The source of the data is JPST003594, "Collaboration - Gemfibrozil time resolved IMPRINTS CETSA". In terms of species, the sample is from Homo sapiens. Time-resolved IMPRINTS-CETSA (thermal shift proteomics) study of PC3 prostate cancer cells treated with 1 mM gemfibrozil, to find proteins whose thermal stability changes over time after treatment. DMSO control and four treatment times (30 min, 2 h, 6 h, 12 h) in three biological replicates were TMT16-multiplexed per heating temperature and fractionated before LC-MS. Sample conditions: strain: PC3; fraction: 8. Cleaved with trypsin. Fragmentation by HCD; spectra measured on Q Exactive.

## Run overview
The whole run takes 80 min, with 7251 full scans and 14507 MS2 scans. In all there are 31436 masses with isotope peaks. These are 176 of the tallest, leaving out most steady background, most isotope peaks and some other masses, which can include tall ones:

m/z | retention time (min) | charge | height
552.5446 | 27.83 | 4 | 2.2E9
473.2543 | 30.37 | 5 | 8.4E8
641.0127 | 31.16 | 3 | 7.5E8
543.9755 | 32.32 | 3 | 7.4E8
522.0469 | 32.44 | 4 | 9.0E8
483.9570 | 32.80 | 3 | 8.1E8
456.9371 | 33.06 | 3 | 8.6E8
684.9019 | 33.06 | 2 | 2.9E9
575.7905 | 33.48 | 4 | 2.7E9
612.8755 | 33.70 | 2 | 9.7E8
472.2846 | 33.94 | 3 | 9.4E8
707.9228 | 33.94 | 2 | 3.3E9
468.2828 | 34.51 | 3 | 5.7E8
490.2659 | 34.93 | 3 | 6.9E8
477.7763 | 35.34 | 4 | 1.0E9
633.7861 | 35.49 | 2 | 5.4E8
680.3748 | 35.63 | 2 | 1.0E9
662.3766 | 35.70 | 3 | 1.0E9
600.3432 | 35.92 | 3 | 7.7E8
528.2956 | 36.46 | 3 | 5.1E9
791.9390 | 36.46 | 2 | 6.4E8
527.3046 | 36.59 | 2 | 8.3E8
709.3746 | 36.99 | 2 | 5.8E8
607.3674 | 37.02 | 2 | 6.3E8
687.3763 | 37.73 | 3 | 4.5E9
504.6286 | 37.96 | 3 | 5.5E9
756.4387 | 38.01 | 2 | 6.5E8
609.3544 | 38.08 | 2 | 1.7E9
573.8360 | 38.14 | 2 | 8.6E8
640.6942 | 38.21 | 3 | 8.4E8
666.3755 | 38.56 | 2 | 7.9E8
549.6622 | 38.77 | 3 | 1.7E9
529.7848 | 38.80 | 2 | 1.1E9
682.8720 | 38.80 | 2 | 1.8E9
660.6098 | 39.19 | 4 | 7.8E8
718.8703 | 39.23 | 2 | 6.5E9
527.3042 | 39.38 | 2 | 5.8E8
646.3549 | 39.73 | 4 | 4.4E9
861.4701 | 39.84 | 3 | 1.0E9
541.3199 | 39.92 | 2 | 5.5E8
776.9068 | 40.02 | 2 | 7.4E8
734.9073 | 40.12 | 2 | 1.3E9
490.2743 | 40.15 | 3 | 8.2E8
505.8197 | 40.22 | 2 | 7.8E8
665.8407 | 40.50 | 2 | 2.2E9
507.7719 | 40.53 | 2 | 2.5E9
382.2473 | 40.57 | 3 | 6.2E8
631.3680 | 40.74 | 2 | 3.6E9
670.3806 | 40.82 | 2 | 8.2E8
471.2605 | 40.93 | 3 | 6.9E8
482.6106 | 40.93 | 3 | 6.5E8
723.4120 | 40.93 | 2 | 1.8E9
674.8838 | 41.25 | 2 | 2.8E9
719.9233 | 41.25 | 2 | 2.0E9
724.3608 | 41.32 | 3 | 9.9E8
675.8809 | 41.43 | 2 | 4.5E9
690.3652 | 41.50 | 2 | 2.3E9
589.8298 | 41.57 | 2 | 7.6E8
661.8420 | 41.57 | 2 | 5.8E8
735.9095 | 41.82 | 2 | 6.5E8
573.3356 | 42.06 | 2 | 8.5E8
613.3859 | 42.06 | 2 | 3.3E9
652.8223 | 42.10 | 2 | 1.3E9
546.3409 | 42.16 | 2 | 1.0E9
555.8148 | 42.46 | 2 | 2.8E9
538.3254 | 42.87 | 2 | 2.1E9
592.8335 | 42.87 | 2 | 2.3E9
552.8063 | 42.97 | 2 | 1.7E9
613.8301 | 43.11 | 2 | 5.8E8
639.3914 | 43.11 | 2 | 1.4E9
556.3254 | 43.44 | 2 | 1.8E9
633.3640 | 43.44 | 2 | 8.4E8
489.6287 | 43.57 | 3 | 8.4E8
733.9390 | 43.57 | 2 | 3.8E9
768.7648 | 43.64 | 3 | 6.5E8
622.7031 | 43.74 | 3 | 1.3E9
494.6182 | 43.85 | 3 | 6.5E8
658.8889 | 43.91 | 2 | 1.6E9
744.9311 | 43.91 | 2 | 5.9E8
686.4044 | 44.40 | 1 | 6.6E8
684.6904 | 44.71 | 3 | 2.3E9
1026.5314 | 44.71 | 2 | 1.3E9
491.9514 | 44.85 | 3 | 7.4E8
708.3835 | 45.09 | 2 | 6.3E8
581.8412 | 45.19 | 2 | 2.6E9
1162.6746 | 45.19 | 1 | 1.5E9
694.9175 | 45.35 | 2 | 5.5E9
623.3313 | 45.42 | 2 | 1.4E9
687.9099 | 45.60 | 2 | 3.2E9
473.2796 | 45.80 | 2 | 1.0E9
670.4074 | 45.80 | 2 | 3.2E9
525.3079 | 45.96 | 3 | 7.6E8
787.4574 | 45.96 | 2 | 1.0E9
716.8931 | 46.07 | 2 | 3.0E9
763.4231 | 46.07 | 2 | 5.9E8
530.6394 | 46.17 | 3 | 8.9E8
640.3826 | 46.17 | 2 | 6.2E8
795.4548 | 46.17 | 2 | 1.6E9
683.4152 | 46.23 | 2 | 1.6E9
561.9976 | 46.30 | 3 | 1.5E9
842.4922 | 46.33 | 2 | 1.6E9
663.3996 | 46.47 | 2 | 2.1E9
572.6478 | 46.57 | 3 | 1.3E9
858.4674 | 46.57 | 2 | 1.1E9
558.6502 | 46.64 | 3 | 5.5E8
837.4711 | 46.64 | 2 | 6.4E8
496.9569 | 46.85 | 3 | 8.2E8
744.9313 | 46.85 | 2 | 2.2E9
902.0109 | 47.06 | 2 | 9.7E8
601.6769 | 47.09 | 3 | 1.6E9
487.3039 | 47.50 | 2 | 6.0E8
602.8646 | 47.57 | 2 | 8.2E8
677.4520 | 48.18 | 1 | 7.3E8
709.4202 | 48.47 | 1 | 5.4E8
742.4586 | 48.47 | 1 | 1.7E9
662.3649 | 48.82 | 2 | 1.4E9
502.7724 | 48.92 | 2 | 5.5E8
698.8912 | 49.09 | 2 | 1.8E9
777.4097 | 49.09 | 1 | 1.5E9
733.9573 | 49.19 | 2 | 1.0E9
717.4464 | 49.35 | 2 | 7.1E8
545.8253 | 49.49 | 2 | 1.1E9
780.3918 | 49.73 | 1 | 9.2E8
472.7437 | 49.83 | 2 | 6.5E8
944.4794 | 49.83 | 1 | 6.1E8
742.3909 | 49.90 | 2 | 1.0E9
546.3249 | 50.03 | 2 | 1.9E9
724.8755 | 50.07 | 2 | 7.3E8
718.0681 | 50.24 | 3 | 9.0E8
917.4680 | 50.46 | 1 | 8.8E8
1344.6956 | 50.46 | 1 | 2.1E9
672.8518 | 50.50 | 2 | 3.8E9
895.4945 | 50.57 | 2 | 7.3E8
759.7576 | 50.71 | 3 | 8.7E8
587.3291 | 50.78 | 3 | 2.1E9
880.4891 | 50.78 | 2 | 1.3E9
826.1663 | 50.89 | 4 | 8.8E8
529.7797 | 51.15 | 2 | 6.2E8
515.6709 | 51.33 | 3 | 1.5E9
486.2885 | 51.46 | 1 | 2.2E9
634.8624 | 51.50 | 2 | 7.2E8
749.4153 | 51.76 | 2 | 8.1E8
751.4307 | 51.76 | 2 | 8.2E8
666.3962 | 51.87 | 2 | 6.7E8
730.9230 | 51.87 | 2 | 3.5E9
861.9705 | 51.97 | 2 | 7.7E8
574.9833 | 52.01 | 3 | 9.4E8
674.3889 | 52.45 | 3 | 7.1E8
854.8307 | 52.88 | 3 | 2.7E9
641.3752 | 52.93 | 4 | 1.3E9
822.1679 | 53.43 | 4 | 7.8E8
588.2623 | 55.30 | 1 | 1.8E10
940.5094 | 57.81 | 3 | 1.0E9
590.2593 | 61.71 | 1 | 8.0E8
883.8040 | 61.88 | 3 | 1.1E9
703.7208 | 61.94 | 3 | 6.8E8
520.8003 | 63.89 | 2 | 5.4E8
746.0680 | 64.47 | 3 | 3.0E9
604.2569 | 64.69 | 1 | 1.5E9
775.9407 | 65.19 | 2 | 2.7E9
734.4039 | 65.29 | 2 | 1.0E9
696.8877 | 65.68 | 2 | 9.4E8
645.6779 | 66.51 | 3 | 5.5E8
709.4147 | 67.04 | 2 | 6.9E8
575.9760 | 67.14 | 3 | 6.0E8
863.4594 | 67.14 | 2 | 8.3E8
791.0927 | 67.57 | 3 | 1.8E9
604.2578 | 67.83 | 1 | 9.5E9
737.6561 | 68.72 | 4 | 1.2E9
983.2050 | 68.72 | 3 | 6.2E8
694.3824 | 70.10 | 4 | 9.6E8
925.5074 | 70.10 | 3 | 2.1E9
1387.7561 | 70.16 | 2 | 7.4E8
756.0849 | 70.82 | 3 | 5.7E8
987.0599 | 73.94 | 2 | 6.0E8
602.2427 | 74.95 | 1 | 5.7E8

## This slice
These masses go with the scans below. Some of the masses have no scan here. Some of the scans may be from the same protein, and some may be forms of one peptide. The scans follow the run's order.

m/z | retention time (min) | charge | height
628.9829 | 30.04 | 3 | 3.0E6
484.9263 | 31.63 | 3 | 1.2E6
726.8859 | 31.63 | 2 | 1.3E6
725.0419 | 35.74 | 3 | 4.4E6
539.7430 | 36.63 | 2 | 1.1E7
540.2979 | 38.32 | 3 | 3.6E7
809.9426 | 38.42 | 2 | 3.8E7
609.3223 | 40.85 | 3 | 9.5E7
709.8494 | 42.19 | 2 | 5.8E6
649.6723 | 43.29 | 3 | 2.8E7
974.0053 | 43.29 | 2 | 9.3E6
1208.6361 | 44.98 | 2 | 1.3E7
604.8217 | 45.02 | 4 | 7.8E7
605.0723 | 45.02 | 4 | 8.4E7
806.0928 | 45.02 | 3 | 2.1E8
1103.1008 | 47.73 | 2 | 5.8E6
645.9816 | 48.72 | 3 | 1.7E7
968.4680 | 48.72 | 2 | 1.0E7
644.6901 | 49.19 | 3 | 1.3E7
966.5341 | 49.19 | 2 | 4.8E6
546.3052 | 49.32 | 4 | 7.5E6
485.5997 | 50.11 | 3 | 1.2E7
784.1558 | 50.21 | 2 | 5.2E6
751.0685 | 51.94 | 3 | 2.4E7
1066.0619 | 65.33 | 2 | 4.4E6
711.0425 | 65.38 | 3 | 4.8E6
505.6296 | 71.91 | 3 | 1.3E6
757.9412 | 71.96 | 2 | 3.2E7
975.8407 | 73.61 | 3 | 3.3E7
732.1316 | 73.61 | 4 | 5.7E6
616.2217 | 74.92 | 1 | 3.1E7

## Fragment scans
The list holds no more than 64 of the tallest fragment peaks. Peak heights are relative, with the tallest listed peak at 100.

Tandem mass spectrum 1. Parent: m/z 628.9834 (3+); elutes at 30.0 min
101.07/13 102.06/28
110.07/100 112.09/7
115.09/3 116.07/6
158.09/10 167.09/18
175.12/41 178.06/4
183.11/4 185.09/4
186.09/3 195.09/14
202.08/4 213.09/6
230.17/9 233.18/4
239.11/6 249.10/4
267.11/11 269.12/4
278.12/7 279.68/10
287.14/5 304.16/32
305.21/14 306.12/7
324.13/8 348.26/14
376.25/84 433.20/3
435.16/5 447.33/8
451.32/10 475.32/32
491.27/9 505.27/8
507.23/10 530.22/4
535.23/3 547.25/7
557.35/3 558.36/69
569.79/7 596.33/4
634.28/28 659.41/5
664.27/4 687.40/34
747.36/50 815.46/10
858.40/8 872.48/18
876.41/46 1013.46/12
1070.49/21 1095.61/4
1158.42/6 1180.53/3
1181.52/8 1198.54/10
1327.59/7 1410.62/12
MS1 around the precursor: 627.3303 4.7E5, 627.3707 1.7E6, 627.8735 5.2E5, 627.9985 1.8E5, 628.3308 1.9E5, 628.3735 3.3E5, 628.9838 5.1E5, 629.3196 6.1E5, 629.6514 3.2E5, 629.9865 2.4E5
Candidate sequences:
1. [TMTpro]-AVT[Dehydrated]EQGHELSNEER (prob. 90%)
Protein: 14-3-3 protein beta/alpha (YWHAB, P31946)
Ion assignments:
101.07: Imm-Q
102.06: Imm-E
110.07: Imm-H
112.09: Imm-R-NH3
158.09: y1-NH3
167.09: internal GH-CO
175.12: y1
183.11: internal VT[Dehydrated]
185.09: internal T[Dehydrated]E-CO
186.09: internal QG
195.09: internal GH
202.08: internal SN
213.09: internal T[Dehydrated]E
239.11: internal HE-CO
249.10: internal HE-H2O
267.11: internal HE
287.14: y2-NH3
304.16: y2
305.21: whole tag
306.12: internal GHE-H2O
324.13: internal GHE
348.26: a1
376.25: b1
433.20: y3
447.33: a2
475.32: b2
505.27: b7++
507.23: y8++
530.22: y4-NH3
547.25: y4
558.36: b3
569.79: b8++
634.28: y5
659.41: a4
687.40: b4
747.36: y6
815.46: b5
858.40: y7-H2O
872.48: b6
876.41: y7
1013.46: y8
1070.49: y9
1180.53: y10-H2O
1181.52: y10-NH3
1198.54: y10
1327.59: y11
1410.62: y12

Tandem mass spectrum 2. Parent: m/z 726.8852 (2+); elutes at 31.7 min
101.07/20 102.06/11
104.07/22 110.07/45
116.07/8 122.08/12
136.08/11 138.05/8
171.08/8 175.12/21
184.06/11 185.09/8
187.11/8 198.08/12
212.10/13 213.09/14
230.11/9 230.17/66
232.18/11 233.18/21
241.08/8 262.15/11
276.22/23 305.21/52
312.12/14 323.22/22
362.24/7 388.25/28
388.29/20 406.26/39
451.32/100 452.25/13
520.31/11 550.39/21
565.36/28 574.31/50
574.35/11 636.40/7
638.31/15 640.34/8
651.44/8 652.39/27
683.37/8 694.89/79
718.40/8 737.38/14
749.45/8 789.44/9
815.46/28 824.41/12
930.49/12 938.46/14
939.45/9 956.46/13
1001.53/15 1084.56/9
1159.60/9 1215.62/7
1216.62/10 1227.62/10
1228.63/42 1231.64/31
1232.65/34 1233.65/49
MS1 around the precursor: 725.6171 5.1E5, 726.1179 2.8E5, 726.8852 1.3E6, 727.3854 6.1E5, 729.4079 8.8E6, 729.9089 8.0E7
Candidate sequences:
1. [TMTpro]-M[Oxidation]ADYSNK[TMTpro] (prob. 99%)
Protein: Pyruvate dehydrogenase phosphatase regulatory subunit, mitochondrial (PDPR, Q8NCN5)
Ion assignments:
136.08: Imm-Y
305.21: whole tag
451.32: y1
452.25: b1
565.36: y2
574.31: b3-CH4SO
638.31: b3
652.39: y3
694.89: parent-CH4SO++
737.38: b4-CH4SO
815.46: y4
824.41: b5-CH4SO
930.49: y5
938.46: b6-CH4SO
1001.53: y6

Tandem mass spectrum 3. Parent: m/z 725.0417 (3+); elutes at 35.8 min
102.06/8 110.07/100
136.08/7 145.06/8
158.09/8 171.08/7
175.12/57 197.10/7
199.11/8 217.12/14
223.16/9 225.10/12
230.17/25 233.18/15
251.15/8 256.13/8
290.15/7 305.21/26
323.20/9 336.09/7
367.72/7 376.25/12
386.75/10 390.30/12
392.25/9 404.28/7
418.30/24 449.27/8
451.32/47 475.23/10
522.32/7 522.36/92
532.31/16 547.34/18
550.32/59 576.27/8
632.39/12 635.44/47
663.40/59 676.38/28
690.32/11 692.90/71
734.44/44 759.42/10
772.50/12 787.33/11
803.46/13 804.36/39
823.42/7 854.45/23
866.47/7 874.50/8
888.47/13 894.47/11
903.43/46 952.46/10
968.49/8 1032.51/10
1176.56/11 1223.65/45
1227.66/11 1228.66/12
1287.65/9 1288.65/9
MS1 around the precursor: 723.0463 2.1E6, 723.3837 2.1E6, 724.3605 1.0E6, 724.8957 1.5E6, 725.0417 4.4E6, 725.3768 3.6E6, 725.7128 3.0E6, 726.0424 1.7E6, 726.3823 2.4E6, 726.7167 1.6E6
Candidate sequences:
1. [TMTpro]-IEEM[Oxidation]EM[Oxidation]TNSHLAK[TMTpro] (prob. 99%)
Protein: Leucine-rich repeat flightless-interacting protein 2 (LRRFIP2, Q9Y608)
Ion assignments:
102.06: Imm-E
110.07: Imm-H
305.21: whole tag
386.75: y4++
390.30: a1
418.30: b1
451.32: y1
522.36: y2
547.34: b2
635.44: y3
676.38: b3
759.42: b4-CH4SO
772.50: y4
823.42: b4
888.47: b5-CH4SO
952.46: b5

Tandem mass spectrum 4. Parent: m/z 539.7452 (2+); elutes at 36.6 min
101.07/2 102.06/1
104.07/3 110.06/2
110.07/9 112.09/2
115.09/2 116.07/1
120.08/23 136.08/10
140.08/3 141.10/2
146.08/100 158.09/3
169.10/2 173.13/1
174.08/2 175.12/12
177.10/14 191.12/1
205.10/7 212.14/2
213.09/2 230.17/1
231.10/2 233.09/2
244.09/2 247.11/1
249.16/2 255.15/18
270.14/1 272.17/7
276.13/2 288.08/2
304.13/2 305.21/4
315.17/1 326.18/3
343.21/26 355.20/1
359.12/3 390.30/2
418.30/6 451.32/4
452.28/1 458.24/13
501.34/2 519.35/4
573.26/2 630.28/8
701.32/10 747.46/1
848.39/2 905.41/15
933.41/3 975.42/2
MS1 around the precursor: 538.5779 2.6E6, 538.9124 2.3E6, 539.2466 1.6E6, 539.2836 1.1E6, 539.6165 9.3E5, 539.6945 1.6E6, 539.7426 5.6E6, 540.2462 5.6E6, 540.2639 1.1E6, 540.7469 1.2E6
Candidate sequences: unknown

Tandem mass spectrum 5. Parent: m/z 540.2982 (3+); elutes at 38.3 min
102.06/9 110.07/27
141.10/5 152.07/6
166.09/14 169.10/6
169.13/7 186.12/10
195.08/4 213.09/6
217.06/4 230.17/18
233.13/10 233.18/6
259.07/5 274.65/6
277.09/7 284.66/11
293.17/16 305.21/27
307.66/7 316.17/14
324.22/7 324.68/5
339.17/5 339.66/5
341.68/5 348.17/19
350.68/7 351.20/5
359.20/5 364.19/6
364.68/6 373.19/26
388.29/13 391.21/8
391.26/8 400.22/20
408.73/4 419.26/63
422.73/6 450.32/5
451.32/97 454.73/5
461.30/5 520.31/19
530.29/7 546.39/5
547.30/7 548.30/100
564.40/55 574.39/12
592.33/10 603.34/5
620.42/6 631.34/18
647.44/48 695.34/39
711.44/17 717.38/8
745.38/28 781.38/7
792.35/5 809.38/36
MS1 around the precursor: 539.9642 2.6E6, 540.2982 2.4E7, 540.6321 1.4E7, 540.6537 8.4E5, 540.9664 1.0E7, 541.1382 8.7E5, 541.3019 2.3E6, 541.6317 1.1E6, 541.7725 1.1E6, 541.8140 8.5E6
Candidate sequences:
1. [TMTpro]-NEM[Oxidation]NVM[Oxidation]LK[TMTpro] (prob. 99%)
Protein: Inositol monophosphatase 1 (IMPA1, P29218)
Ion assignments:
102.06: Imm-E
259.07: internal EM[Oxidation]-H2O
277.09: internal EM[Oxidation]
305.21: whole tag
391.26: a1
419.26: b1
451.32: y1
520.31: a2
530.29: b2-H2O
546.39: y2-H2O
548.30: b2
564.40: y2
631.34: b3-CH4SO
647.44: y3-CH4SO
695.34: b3
711.44: y3
745.38: b4-CH4SO
781.38: a4
792.35: b4-NH3
809.38: b4

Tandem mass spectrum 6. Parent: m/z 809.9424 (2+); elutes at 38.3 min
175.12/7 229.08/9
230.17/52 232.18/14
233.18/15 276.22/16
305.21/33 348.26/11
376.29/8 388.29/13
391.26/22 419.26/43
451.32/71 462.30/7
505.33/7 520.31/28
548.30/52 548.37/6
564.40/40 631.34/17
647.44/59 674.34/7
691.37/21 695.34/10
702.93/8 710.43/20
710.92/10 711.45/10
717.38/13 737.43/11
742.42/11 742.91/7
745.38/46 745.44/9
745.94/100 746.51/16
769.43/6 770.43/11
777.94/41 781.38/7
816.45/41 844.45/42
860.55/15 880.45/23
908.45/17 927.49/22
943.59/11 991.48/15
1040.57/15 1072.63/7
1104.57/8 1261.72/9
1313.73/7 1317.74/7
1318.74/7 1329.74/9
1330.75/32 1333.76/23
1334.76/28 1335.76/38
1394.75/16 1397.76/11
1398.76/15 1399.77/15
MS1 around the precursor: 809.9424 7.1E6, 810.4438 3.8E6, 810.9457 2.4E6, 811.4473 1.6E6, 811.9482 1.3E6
Same neutral mass as scan 5, at another charge and at about the same time. The peaks in common include that scan's b1, b2, b3, y1 and y2.
Candidate sequences:
1. [TMTpro]-NEM[Oxidation]NVM[Oxidation]LK[TMTpro] (prob. 99%)
Protein: Inositol monophosphatase 1 (IMPA1, P29218)
Ion assignments:
305.21: whole tag
391.26: a1
419.26: b1
451.32: y1
520.31: a2
548.30: b2
564.40: y2
631.34: b3-CH4SO
647.44: y3-CH4SO
695.34: b3
745.38: b4-CH4SO
746.51: y4-CH4SO
777.94: parent-CH4SO++
844.45: b5-CH4SO
860.55: y5-CH4SO
880.45: a5
908.45: b5
991.48: b6-CH4SO
1104.57: b7-CH4SO

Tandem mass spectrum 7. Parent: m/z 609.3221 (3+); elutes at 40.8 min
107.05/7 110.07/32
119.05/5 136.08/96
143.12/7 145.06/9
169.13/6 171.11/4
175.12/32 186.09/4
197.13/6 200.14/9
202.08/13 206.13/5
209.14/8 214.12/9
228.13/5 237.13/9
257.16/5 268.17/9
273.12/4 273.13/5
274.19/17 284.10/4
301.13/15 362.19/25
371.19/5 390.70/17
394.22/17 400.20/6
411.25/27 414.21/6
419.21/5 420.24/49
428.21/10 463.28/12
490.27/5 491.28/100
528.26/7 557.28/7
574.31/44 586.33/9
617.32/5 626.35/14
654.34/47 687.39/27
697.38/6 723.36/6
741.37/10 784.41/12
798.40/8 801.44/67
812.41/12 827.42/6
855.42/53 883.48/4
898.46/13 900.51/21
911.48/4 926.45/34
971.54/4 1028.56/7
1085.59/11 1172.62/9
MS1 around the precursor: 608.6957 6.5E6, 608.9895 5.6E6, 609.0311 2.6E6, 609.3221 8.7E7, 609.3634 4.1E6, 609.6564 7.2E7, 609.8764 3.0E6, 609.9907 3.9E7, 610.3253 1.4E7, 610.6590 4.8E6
Candidate sequences:
1. [TMTpro]-DAYSGGAVNLYHVR (prob. 99%)
Protein: Proteasome subunit beta type-5 (PSMB5, P28074)
Ion assignments:
110.07: Imm-H
136.08: Imm-Y
143.12: internal AV-CO
145.06: internal SG
171.11: internal AV
175.12: y1
186.09: internal GGA
200.14: internal NL-CO
202.08: internal SGG
206.13: y3++
209.14: internal HV-CO
214.12: internal VN
228.13: internal NL
237.13: internal HV
257.16: y2-NH3
273.12: internal SGGA
273.13: internal YH-CO
274.19: y2
301.13: internal YH
394.22: y3-NH3
400.20: internal YHV
411.25: y3
414.21: internal LYH
420.24: b1
463.28: a2
491.28: b2
528.26: internal NLYH
557.28: y4-NH3
574.31: y4
626.35: a3
654.34: b3
687.39: y5
723.36: b4-H2O
741.37: b4
784.41: y6-NH3
798.40: b5
801.44: y6
827.42: a6
855.42: b6
883.48: y7-NH3
898.46: a7
900.51: y7
926.45: b7
971.54: y8
1028.56: y9
1085.59: y10
1172.62: y11

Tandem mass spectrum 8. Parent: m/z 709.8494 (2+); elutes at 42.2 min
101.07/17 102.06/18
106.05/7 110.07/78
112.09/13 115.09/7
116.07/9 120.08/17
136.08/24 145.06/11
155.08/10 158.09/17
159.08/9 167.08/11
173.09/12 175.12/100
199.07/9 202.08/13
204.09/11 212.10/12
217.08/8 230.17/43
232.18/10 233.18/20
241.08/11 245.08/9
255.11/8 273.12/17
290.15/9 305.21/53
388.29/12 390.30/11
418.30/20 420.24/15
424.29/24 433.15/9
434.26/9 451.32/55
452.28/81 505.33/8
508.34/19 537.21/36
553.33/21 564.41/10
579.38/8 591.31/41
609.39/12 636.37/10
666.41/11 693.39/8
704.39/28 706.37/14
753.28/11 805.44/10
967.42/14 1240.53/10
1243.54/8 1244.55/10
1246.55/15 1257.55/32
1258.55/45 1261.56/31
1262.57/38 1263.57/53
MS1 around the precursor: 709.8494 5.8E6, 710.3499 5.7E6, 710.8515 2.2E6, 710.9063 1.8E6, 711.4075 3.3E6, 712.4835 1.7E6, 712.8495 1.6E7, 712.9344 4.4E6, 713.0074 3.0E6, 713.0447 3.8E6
Candidate sequences:
1. [TMTpro]-FTISESC[Carbamidomethyl]DR (prob. 99%)
Protein: Transducin-like enhancer protein 4 (TLE4, Q04727)
Ion assignments:
102.06: Imm-E
112.09: Imm-R-NH3
120.08: Imm-F
158.09: y1-NH3
175.12: y1
273.12: y2-NH3
290.15: y2
305.21: whole tag
424.29: a1
433.15: y3-NH3
452.28: b1
537.21: y4
553.33: b2
666.41: b3
753.28: y6
967.42: y8

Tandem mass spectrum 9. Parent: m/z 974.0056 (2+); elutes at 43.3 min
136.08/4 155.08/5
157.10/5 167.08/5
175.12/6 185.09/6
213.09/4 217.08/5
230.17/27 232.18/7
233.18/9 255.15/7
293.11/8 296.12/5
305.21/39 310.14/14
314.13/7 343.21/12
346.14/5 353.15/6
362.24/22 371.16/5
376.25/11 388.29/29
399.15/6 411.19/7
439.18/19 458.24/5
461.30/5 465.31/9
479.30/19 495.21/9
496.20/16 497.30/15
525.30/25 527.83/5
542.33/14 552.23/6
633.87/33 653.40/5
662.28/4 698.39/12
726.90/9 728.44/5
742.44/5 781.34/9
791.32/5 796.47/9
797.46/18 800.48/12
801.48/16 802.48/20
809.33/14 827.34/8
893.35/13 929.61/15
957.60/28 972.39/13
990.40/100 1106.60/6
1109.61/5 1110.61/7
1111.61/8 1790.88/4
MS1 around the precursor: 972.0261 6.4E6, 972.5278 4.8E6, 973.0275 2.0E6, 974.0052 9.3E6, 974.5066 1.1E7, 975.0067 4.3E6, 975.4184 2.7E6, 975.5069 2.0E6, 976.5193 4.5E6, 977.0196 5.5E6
Candidate sequences:
1. [TMTpro]-GYK[TMTpro]PPDEGPSEY (prob. 99%)
Protein: COP9 signalosome complex subunit 5 (COPS5, Q92905)
Ion assignments:
136.08: Imm-Y
293.11: y2-H2O
296.12: internal PSE-H2O
305.21: whole tag
310.14: internal PPD
314.13: internal PSE
362.24: b1
371.16: internal EGPS
399.15: internal PDEG
439.18: internal PPDE
495.21: y4
496.20: internal PPDEG
497.30: a2
525.30: b2
552.23: y5
633.87: b6++
698.39: b7++
726.90: b8++
742.44: internal K[TMTpro]PPD
893.35: y8
929.61: a3
957.60: b3
972.39: y9-H2O
990.40: y9

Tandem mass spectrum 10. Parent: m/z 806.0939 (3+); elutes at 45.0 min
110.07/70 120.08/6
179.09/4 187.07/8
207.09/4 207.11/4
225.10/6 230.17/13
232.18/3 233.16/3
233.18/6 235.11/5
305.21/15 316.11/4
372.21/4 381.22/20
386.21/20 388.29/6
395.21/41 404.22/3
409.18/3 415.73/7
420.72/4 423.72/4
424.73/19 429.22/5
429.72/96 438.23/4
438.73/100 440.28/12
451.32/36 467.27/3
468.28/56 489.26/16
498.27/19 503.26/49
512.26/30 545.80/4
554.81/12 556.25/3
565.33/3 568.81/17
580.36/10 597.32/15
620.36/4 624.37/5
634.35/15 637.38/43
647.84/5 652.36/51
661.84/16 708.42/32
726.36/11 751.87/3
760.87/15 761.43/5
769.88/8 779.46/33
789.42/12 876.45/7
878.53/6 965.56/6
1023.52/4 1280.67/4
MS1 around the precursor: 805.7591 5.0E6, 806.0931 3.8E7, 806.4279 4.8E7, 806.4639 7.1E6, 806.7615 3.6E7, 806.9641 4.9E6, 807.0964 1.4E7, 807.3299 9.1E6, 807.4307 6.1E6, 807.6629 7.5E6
Candidate sequences:
1. [TMTpro]-YPSHSFIGEESVAAGEK[TMTpro] (prob. 99%)
Protein: Inositol monophosphatase 1 (IMPA1, P29218)
Ion assignments:
110.07: Imm-H
120.08: Imm-F
187.07: internal GE
207.09: internal SH-H2O
207.11: internal SF-CO
225.10: internal SH
235.11: internal SF
305.21: whole tag
316.11: internal GEE
386.21: b4-H2O++
395.21: b4++
409.18: internal PSHS
429.72: b5-H2O++
438.73: b5++
440.28: a1
451.32: y1
468.28: b1
503.26: b6-H2O++
512.26: b6++
556.25: internal PSHSF
565.33: b2
568.81: b7++
580.36: y2
597.32: b8++
620.36: y3-NH3
624.37: a3
634.35: b3-H2O
637.38: y3
652.36: b3
661.84: b9++
708.42: y4
726.36: b10++
760.87: b11-H2O++
761.43: a4
769.88: b11++
779.46: y5
789.42: b4
876.45: b5
878.53: y6
965.56: y7
1023.52: b6
1280.67: y10

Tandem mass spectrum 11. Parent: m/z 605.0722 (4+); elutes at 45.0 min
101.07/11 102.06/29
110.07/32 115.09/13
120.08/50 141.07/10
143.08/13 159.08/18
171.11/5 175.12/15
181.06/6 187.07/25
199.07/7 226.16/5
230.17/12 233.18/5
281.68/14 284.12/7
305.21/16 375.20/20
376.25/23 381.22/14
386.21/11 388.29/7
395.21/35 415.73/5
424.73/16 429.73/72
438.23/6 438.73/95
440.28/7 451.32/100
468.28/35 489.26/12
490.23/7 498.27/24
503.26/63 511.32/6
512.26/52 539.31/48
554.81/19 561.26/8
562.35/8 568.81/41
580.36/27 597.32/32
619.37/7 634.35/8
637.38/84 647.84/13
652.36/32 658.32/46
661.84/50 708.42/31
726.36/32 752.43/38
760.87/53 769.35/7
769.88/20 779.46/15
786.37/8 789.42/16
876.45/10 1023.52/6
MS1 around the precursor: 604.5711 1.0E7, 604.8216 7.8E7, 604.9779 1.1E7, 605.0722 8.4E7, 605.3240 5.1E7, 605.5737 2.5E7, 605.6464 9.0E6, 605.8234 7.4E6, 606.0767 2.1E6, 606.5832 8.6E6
Candidate sequences:
1. [TMTpro]-YPSHSFIGEESVAAGEK[TMTpro] isolated at M+1 (prob. 99%)
Protein: Inositol monophosphatase 1 (IMPA1, P29218)
Ion assignments:
102.06: Imm-E
110.07: Imm-H
115.09: internal AA-CO
120.08: Imm-F
143.08: internal AA
159.08: internal GE-CO
171.11: internal IG
187.07: internal GE
226.16: y1++
281.68: y2-H2O++
305.21: whole tag
386.21: b4-H2O++
395.21: b4++
429.73: b5-H2O++
438.73: b5++
440.28: a1
451.32: y1
468.28: b1
503.26: b6-H2O++
512.26: b6++
562.35: y2-H2O
568.81: b7++
580.36: y2
597.32: b8++
619.37: y3-H2O
634.35: b3-H2O
637.38: y3
652.36: b3
661.84: b9++
708.42: y4
726.36: b10++
760.87: b11-H2O++
769.88: b11++
779.46: y5
789.42: b4
876.45: b5
1023.52: b6

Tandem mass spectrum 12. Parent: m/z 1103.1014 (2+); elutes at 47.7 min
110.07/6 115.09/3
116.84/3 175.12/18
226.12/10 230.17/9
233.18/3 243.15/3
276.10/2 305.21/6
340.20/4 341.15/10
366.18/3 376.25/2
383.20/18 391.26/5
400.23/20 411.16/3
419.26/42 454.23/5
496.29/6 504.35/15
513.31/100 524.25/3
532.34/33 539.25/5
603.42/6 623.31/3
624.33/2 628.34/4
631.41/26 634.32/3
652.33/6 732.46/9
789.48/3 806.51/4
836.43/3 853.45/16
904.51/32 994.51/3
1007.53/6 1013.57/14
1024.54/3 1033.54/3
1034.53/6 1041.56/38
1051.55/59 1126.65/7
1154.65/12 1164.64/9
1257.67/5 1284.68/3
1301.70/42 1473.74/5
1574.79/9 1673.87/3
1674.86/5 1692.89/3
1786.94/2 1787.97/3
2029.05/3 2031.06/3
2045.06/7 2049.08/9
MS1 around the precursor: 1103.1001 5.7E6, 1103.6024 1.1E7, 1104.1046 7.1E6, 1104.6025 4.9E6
Candidate sequences:
1. [TMTpro]-NLVTGDHIPTPQDLPQR (prob. 99%)
Protein: Alpha-endosulfine (ENSA, O43768)
Ion assignments:
110.07: Imm-H
175.12: y1
226.12: internal PQ
305.21: whole tag
341.15: internal PQD
366.18: internal DHI
383.20: y3-NH3
391.26: a1
400.23: y3
411.16: internal TGDH
419.26: b1
454.23: internal PQDL
496.29: y4-NH3
504.35: a2
513.31: y4
532.34: b2
539.25: internal PTPQD
603.42: a3
628.34: y5
631.41: b3
652.33: internal PTPQDL
732.46: b4
789.48: b5
836.43: y7-NH3
853.45: y7
904.51: b6
1007.53: b16-NH3++
1013.57: a7
1024.54: b7-NH3
1033.54: y9-H2O
1034.53: y9-NH3
1041.56: b7
1051.55: y9
1126.65: a8
1154.65: b8
1164.64: y10
1284.68: y11-NH3
1301.70: y11
1473.74: y13
1574.79: y14
1673.87: y15
1674.86: b13-H2O
1692.89: b13
1786.94: y16
1787.97: b14-H2O

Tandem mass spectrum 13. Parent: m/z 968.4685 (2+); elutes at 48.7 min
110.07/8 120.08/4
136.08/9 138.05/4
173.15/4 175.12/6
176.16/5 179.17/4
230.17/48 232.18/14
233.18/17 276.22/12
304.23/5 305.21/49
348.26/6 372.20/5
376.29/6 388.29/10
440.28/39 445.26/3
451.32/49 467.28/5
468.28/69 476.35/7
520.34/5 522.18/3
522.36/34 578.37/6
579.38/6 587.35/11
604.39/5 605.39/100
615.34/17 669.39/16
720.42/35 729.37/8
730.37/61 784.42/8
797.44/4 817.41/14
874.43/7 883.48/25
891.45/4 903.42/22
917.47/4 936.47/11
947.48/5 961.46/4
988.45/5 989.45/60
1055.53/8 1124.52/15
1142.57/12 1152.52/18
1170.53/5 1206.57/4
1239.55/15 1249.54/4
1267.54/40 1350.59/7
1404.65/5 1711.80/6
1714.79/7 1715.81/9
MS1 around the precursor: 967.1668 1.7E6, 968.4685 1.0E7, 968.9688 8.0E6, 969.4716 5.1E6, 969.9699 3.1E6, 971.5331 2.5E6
Candidate sequences:
1. [TMTpro]-YFDSGDYN[Deamidated]M[Oxidation]AK[TMTpro] (prob. 99%)
Protein: Alpha-endosulfine (ENSA, O43768) (or a close relative)
Ion assignments:
120.08: Imm-F
136.08: Imm-Y
305.21: whole tag
440.28: a1
451.32: y1
468.28: b1
522.36: y2
587.35: a2
605.39: y3-CH4SO
615.34: b2
669.39: y3
720.42: y4-CH4SO
730.37: b3
784.42: y4
817.41: b4
874.43: b5
883.48: y5-CH4SO
936.47: parent-CH4SO++
947.48: y5
961.46: a6
989.45: b6
1055.53: y7-CH4SO
1124.52: a7
1142.57: y8-CH4SO
1152.52: b7
1206.57: y8
1239.55: a8
1249.54: b8-H2O
1267.54: b8
1404.65: y10-CH4SO

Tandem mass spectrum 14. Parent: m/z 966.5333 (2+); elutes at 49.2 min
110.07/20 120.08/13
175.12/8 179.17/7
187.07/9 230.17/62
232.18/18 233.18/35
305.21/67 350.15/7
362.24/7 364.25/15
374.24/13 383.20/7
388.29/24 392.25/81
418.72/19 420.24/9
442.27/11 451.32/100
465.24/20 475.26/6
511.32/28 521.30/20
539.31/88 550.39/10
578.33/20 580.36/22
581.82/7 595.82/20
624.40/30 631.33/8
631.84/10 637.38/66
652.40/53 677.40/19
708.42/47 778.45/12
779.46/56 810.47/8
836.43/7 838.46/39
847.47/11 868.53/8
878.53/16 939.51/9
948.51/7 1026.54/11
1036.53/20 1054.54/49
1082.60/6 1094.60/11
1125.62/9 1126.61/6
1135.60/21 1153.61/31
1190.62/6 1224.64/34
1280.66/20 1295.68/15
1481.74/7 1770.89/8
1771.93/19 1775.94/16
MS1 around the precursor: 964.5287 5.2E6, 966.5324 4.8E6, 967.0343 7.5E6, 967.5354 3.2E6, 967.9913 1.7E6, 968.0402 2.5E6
Against scan 10, this peptide measures about 484.21 Da lighter. The peaks in common include that scan's y1, y2, y3, y4, y5, y6 and y10. Moved by the same mass: that scan's b5 to 392.25 (b1 here), b6 to 539.31 (b2 here).
Candidate sequences:
1. [TMTpro]-SFIGEESVAAGEK[TMTpro] (prob. 99%)
Protein: Inositol monophosphatase 1 (IMPA1, P29218)
Ion assignments:
120.08: Imm-F
187.07: internal GE
305.21: whole tag
364.25: a1
392.25: b1
451.32: y1
511.32: a2
521.30: b2-H2O
539.31: b2
580.36: y2
624.40: a3
637.38: y3
652.40: b3
708.42: y4
779.46: y5
810.47: a5
838.46: b5
878.53: y6
1026.54: a7
1036.53: b7-H2O
1054.54: b7
1094.60: y8
1135.60: b8-H2O
1153.61: b8
1224.64: b9
1280.66: y10
1295.68: b10
1481.74: b12

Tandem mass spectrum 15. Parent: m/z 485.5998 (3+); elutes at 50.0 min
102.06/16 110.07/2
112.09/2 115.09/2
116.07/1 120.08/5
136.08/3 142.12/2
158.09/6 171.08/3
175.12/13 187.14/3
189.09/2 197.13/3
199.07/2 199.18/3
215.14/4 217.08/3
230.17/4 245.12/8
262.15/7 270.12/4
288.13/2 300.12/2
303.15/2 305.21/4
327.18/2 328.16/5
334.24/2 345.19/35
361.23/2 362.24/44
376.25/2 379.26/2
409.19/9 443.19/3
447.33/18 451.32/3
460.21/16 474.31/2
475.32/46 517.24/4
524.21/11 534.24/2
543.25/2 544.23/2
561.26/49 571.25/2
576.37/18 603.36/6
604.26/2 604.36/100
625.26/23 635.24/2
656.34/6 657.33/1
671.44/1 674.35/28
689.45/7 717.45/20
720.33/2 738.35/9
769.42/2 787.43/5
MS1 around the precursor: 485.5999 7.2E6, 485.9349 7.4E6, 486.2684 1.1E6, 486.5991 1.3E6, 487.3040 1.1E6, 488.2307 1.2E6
Candidate sequences:
1. [TMTpro]-GIEILTDM[Oxidation]SR (prob. 99%)
Protein: T-complex protein 1 subunit delta (CCT4, P50991)
Ion assignments:
102.06: Imm-E
112.09: Imm-R-NH3
158.09: y1-NH3
175.12: y1
187.14: internal LT-CO
189.09: internal TD-CO
197.13: internal LT-H2O
199.07: internal TD-H2O
215.14: internal LT
217.08: internal TD
245.12: y2-NH3
262.15: y2
305.21: whole tag
334.24: a1
345.19: y3-CH4SO
362.24: b1
409.19: y3
447.33: a2
460.21: y4-CH4SO
475.32: b2
524.21: y4
561.26: y5-CH4SO
576.37: a3
604.36: b3
625.26: y5
674.35: y6-CH4SO
689.45: a4
717.45: b4
720.33: y6-H2O
738.35: y6
787.43: y7-CH4SO

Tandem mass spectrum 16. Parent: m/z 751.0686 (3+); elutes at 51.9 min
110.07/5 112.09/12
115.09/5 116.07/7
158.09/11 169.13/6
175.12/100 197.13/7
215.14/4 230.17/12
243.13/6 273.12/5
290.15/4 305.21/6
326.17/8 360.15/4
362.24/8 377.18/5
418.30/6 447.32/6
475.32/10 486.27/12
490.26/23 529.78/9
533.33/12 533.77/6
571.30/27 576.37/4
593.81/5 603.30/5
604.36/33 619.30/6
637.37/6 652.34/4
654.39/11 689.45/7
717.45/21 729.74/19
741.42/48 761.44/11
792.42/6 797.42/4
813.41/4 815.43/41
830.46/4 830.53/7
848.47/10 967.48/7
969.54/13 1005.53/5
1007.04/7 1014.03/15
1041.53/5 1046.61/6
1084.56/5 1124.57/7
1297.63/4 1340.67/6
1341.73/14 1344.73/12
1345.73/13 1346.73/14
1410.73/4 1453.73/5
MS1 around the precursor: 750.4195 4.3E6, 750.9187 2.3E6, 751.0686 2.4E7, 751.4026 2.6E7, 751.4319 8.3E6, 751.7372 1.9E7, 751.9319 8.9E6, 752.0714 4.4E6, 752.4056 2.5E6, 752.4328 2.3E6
Relative to scan 15, the neutral mass is about 796.41 Da heavier. Shared peaks include scan 15's b1, b2, b3, b4 and y1.
Candidate sequences:
1. [TMTpro]-GIEILTDM[Oxidation]SRPVELSDR (prob. 99%)
Protein: T-complex protein 1 subunit delta (CCT4, P50991)
Ion assignments:
112.09: Imm-R-NH3
158.09: y1-NH3
169.13: internal PV-CO
175.12: y1
197.13: internal PV
215.14: internal LT
243.13: internal IE
273.12: y2-NH3
290.15: y2
305.21: whole tag
326.17: internal PVE
360.15: y3-NH3
362.24: b1
377.18: y3
447.32: a2
475.32: b2
486.27: y8++
490.26: y4
529.78: y9++
571.30: y10-CH4SO++
576.37: a3
603.30: y10++
604.36: b3
619.30: y5
689.45: a4
717.45: b4
729.74: parent-CH4SO+++
797.42: y7-H2O
815.43: y7
830.53: b5
1041.53: y9-NH3
1046.61: b7

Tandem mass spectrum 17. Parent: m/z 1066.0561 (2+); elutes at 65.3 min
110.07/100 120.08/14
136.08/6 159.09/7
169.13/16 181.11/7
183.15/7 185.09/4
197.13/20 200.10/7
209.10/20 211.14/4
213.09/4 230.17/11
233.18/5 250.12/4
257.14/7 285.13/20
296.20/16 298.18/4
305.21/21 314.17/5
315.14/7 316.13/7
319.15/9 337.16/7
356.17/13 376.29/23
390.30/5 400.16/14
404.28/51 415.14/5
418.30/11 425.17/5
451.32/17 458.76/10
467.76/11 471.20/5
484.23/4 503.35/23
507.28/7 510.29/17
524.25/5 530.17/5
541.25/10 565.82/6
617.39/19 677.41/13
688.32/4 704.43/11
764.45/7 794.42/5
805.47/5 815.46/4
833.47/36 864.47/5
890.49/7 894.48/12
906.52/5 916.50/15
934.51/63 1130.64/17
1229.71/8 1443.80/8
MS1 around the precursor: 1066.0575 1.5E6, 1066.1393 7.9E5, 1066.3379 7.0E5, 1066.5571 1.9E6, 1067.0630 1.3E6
Candidate sequences:
1. [TMTpro]-VVNSETPVVVDFHAQW (prob. 99%)
Protein: Thioredoxin, mitochondrial (TXN2, Q99757)
Ion assignments:
110.07: Imm-H
120.08: Imm-F
159.09: Imm-W
169.13: internal PV-CO
181.11: internal HA-CO
197.13: internal PV
200.10: internal AQ
209.10: internal HA
257.14: internal FH-CO
285.13: internal FH
296.20: internal PVV
298.18: internal TPV
305.21: whole tag
314.17: internal VVD
315.14: y2-H2O
316.13: y2-NH3
337.16: internal HAQ
356.17: internal FHA
376.29: a1
400.16: internal DFH
404.28: b1
471.20: internal DFHA
484.23: internal FHAQ
503.35: b2
510.29: internal PVVVD
541.25: y4
617.39: b3
688.32: y5
704.43: b4
805.47: a5
815.46: b5-H2O
833.47: b5
864.47: b13++
906.52: a6
916.50: b6-H2O
934.51: b6
1130.64: b8
1229.71: b9
1443.80: b11

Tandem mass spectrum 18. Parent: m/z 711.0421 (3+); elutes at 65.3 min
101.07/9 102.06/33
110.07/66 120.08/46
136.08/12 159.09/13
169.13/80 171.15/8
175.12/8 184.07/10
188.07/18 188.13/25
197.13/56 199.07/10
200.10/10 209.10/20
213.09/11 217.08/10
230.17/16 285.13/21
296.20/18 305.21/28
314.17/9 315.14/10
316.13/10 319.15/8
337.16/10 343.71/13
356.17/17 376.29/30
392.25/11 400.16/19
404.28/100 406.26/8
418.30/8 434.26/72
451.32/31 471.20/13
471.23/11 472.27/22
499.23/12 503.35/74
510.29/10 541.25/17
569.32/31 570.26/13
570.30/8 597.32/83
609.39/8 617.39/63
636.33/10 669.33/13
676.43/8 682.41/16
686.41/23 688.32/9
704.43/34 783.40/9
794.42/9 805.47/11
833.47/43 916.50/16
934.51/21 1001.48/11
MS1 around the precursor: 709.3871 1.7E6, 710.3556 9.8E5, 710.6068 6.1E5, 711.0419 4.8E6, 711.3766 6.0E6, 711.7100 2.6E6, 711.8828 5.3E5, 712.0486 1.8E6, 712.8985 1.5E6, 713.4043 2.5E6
The same neutral mass as scan 17, in a different charge state and at about the same time. Shared peaks include scan 17's b1, b2, b3, b4, b5, b6, y4 and y5.
Candidate sequences:
1. [TMTpro]-VVNSETPVVVDFHAQW (prob. 99%)
Protein: Thioredoxin, mitochondrial (TXN2, Q99757)
Ion assignments:
101.07: Imm-Q
102.06: Imm-E
110.07: Imm-H
120.08: Imm-F
159.09: Imm-W
296.20: internal PVV
305.21: whole tag
314.17: internal VVD
315.14: y2-H2O
316.13: y2-NH3
337.16: internal HAQ
356.17: internal FHA
376.29: a1
400.16: internal DFH
404.28: b1
471.20: internal DFHA
499.23: internal VDFH
503.35: b2
510.29: internal PVVVD
541.25: y4
617.39: b3
676.43: a4
686.41: b4-H2O
688.32: y5
704.43: b4
805.47: a5
833.47: b5
916.50: b6-H2O
934.51: b6
1001.48: y8

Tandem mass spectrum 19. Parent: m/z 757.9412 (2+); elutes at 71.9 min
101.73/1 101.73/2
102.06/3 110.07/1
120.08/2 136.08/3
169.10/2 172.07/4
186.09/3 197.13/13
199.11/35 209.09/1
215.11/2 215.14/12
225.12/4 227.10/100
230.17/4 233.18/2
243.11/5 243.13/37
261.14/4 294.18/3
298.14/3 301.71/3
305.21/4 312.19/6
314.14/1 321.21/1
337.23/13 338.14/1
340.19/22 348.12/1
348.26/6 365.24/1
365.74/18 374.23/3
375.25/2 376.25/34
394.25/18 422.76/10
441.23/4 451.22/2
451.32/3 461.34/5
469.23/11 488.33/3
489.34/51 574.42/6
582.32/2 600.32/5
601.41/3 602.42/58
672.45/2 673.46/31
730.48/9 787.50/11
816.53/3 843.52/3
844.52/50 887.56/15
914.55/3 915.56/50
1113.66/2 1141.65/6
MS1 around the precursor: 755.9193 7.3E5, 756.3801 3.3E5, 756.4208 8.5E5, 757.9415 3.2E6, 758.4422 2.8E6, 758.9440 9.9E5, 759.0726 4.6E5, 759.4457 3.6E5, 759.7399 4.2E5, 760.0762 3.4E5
Candidate sequences:
1. [TMTpro]-ALIAGGGAPEIEL (prob. 99%)
Protein: T-complex protein 1 subunit delta (CCT4, P50991)
Ion assignments:
102.06: Imm-E
169.10: internal AP
172.07: internal GGG
186.09: internal AGG
199.11: internal PE-CO
209.09: internal PE-H2O
227.10: internal PE
243.11: internal AGGG
243.13: y2-H2O
261.14: y2
298.14: internal APE
305.21: whole tag
340.19: internal PEI
348.26: a1
374.23: y3
376.25: b1
461.34: a2
469.23: internal PEIE
489.34: b2
574.42: a3
582.32: y5-H2O
600.32: y5
602.42: b3
673.46: b4
730.48: b5
787.50: b6
816.53: a7
844.52: b7
887.56: a8
915.56: b8
1113.66: a10
1141.65: b10

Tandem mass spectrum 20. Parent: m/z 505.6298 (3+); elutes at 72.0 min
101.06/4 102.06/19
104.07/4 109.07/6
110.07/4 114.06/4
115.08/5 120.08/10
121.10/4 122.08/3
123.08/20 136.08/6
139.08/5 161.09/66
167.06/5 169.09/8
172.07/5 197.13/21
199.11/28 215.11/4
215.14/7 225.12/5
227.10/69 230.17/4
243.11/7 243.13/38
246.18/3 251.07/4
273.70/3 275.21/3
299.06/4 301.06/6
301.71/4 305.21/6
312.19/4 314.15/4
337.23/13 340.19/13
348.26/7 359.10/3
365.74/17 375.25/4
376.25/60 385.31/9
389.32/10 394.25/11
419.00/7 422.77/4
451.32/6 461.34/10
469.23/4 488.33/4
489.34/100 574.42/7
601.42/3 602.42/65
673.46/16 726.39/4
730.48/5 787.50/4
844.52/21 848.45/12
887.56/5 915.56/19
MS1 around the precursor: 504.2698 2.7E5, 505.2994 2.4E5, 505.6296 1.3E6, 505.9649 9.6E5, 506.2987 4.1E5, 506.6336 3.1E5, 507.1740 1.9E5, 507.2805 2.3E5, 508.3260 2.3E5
Same neutral mass as scan 19, in a different charge state and at about the same time. The peaks in common include that scan's b1, b2, b3, b4, b5, b6, b7 and b8.
Candidate sequences:
1. [TMTpro]-ALIAGGGAPEIEL (prob. 99%)
Protein: T-complex protein 1 subunit delta (CCT4, P50991)
Ion assignments:
102.06: Imm-E
172.07: internal GGG
199.11: internal PE-CO
227.10: internal PE
243.11: internal AGGG
243.13: y2-H2O
305.21: whole tag
340.19: internal PEI
348.26: a1
376.25: b1
461.34: a2
469.23: internal PEIE
489.34: b2
574.42: a3
602.42: b3
673.46: b4
730.48: b5
787.50: b6
844.52: b7
887.56: a8
915.56: b8

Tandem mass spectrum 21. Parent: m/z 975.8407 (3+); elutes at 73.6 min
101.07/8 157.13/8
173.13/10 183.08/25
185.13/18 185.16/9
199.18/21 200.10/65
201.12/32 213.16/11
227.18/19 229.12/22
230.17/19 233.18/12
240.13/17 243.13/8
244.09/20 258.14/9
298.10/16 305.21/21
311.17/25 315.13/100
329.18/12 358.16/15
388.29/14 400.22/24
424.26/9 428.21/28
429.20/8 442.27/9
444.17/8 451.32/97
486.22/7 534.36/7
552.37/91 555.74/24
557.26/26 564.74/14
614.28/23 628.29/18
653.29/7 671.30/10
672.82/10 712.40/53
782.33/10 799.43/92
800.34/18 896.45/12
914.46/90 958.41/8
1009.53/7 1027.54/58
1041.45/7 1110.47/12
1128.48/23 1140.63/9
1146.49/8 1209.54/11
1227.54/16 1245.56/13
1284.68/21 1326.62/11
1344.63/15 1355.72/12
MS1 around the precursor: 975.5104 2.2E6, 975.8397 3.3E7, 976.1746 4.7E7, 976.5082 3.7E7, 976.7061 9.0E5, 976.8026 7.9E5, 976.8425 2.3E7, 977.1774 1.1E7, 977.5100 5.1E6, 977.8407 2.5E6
Candidate sequences:
1. AQDIEAGDGTTSVVIIAGSLLDSC[Carbamidomethyl]TK[TMTpro] (prob. 99%)
Protein: T-complex protein 1 subunit delta (CCT4, P50991)
Ion assignments:
101.07: Imm-Q
157.13: internal IA-CO
173.13: internal SL-CO
183.08: b2-NH3
185.13: internal IA
185.16: internal VI-CO
199.18: internal II-CO
200.10: b2
201.12: internal SL
213.16: internal VI
227.18: internal II
229.12: internal DI
240.13: internal GSL-H2O
243.13: internal IE
244.09: internal QD
258.14: internal GSL
298.10: b3-NH3
305.21: whole tag
315.13: b3
329.18: internal IAGS
358.16: internal DIE
400.22: y4++
428.21: b4
429.20: internal DIEA
451.32: y1
486.22: internal QDIE
534.36: y2-H2O
552.37: y2
557.26: b5
628.29: b6
712.40: y3
782.33: b8-H2O
799.43: y4
800.34: b8
896.45: y5-H2O
914.46: y5
958.41: b10
1009.53: y6-H2O
1027.54: y6
1041.45: b11-H2O
1128.48: b12-H2O
1140.63: y7
1146.49: b12
1227.54: b13-H2O
1245.56: b13
1284.68: y9
1326.62: b14-H2O
1344.63: b14
1355.72: y10

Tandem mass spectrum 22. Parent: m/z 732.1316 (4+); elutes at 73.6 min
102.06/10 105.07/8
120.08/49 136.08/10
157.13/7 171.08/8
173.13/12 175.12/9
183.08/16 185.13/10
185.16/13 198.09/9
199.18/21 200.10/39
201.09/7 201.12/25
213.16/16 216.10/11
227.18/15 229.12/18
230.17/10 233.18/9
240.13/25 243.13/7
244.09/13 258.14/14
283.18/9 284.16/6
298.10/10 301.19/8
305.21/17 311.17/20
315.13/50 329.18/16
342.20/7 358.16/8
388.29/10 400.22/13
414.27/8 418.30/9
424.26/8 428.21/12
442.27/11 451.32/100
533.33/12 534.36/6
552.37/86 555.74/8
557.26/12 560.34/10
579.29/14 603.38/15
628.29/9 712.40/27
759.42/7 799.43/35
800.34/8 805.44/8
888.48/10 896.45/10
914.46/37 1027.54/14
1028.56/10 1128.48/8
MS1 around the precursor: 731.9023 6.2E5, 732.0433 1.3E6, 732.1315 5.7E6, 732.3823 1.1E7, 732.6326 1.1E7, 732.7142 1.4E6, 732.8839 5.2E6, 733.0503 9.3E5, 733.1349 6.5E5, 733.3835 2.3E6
The same neutral mass as scan 21, in a different charge state and at about the same time. Recurring here: that scan's b8, y1, y2, y3, y4, y4++, y5 and y6.
Candidate sequences:
1. AQDIEAGDGTTSVVIIAGSLLDSC[Carbamidomethyl]TK[TMTpro] (prob. 90%)
Protein: T-complex protein 1 subunit delta (CCT4, P50991)
Ion assignments:
102.06: Imm-E
157.13: internal IA-CO
173.13: internal SL-CO
183.08: b2-NH3
185.13: internal IA
185.16: internal VI-CO
198.09: internal AGS-H2O
199.18: internal II-CO
200.10: b2
201.09: internal EA
201.12: internal SL
213.16: internal VI
216.10: internal AGS
227.18: internal II
229.12: internal DI
240.13: internal GSL-H2O
243.13: internal IE
244.09: internal QD
258.14: internal GSL
298.10: b3-NH3
305.21: whole tag
315.13: b3
329.18: internal IAGS
342.20: internal LLD
358.16: internal DIE
400.22: y4++
428.21: b4
451.32: y1
534.36: y2-H2O
552.37: y2
557.26: b5
628.29: b6
712.40: y3
799.43: y4
800.34: b8
896.45: y5-H2O
914.46: y5
1027.54: y6
1128.48: b12-H2O

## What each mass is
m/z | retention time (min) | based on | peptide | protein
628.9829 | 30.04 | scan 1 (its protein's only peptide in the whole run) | [TMTpro]-AVT[Dehydrated]EQGHELSNEER | YWHAB (rests on one peptide)
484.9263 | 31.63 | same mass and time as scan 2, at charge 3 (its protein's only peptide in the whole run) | [TMTpro]-M[Oxidation]ADYSNK[TMTpro] | PDPR (rests on one peptide)
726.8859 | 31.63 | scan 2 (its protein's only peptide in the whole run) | [TMTpro]-M[Oxidation]ADYSNK[TMTpro] | PDPR (rests on one peptide)
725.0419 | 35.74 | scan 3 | [TMTpro]-IEEM[Oxidation]EM[Oxidation]TNSHLAK[TMTpro] | LRRFIP2
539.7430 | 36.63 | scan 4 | not assigned | -
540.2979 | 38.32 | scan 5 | [TMTpro]-NEM[Oxidation]NVM[Oxidation]LK[TMTpro] | IMPA1
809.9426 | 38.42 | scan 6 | [TMTpro]-NEM[Oxidation]NVM[Oxidation]LK[TMTpro] | IMPA1
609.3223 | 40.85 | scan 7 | [TMTpro]-DAYSGGAVNLYHVR | PSMB5
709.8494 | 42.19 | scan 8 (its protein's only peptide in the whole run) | [TMTpro]-FTISESC[Carbamidomethyl]DR | TLE4 (rests on one peptide)
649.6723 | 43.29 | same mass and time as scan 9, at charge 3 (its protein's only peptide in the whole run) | [TMTpro]-GYK[TMTpro]PPDEGPSEY | COPS5 (rests on one peptide)
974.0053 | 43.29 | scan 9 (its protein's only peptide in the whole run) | [TMTpro]-GYK[TMTpro]PPDEGPSEY | COPS5 (rests on one peptide)
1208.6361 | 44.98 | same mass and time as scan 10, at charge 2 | [TMTpro]-YPSHSFIGEESVAAGEK[TMTpro] | IMPA1
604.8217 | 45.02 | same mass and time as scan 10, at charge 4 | [TMTpro]-YPSHSFIGEESVAAGEK[TMTpro] | IMPA1
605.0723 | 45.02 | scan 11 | [TMTpro]-YPSHSFIGEESVAAGEK[TMTpro] isolated at M+1 | IMPA1
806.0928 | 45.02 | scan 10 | [TMTpro]-YPSHSFIGEESVAAGEK[TMTpro] | IMPA1
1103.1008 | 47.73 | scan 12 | [TMTpro]-NLVTGDHIPTPQDLPQR | ENSA
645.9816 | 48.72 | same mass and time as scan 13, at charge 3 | [TMTpro]-YFDSGDYN[Deamidated]M[Oxidation]AK[TMTpro] | ENSA (or a close relative)
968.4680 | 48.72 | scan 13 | [TMTpro]-YFDSGDYN[Deamidated]M[Oxidation]AK[TMTpro] | ENSA (or a close relative)
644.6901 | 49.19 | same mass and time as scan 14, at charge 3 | [TMTpro]-SFIGEESVAAGEK[TMTpro] | IMPA1
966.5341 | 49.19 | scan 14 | [TMTpro]-SFIGEESVAAGEK[TMTpro] | IMPA1
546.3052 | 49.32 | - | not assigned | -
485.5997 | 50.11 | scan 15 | [TMTpro]-GIEILTDM[Oxidation]SR | CCT4
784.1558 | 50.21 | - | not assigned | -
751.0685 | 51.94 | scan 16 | [TMTpro]-GIEILTDM[Oxidation]SRPVELSDR | CCT4
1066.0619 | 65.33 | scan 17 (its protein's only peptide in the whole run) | [TMTpro]-VVNSETPVVVDFHAQW | TXN2 (rests on one peptide)
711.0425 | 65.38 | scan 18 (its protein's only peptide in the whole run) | [TMTpro]-VVNSETPVVVDFHAQW | TXN2 (rests on one peptide)
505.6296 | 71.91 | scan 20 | [TMTpro]-ALIAGGGAPEIEL | CCT4
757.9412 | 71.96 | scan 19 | [TMTpro]-ALIAGGGAPEIEL | CCT4
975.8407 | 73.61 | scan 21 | AQDIEAGDGTTSVVIIAGSLLDSC[Carbamidomethyl]TK[TMTpro] | CCT4
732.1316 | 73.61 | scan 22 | AQDIEAGDGTTSVVIIAGSLLDSC[Carbamidomethyl]TK[TMTpro] | CCT4
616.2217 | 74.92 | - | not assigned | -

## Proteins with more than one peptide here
- Scans 5, 6, 10, 11 and 14: 3 peptides of Inositol monophosphatase 1 (IMPA1, P29218). These scans cover residues 29-36 and 62-78 of its 277 residues.
- Scans 12 and 13: 2 peptides of Alpha-endosulfine (ENSA, O43768). These scans cover residues 64-74 and 90-106 of its 121 residues. 1 of the peptides could also come from a close relative.
- Scans 15, 16, 19, 20, 21 and 22: 4 peptides of T-complex protein 1 subunit delta (CCT4, P50991). These scans cover residues 97-122, 144-160 and 420-432 of its 539 residues.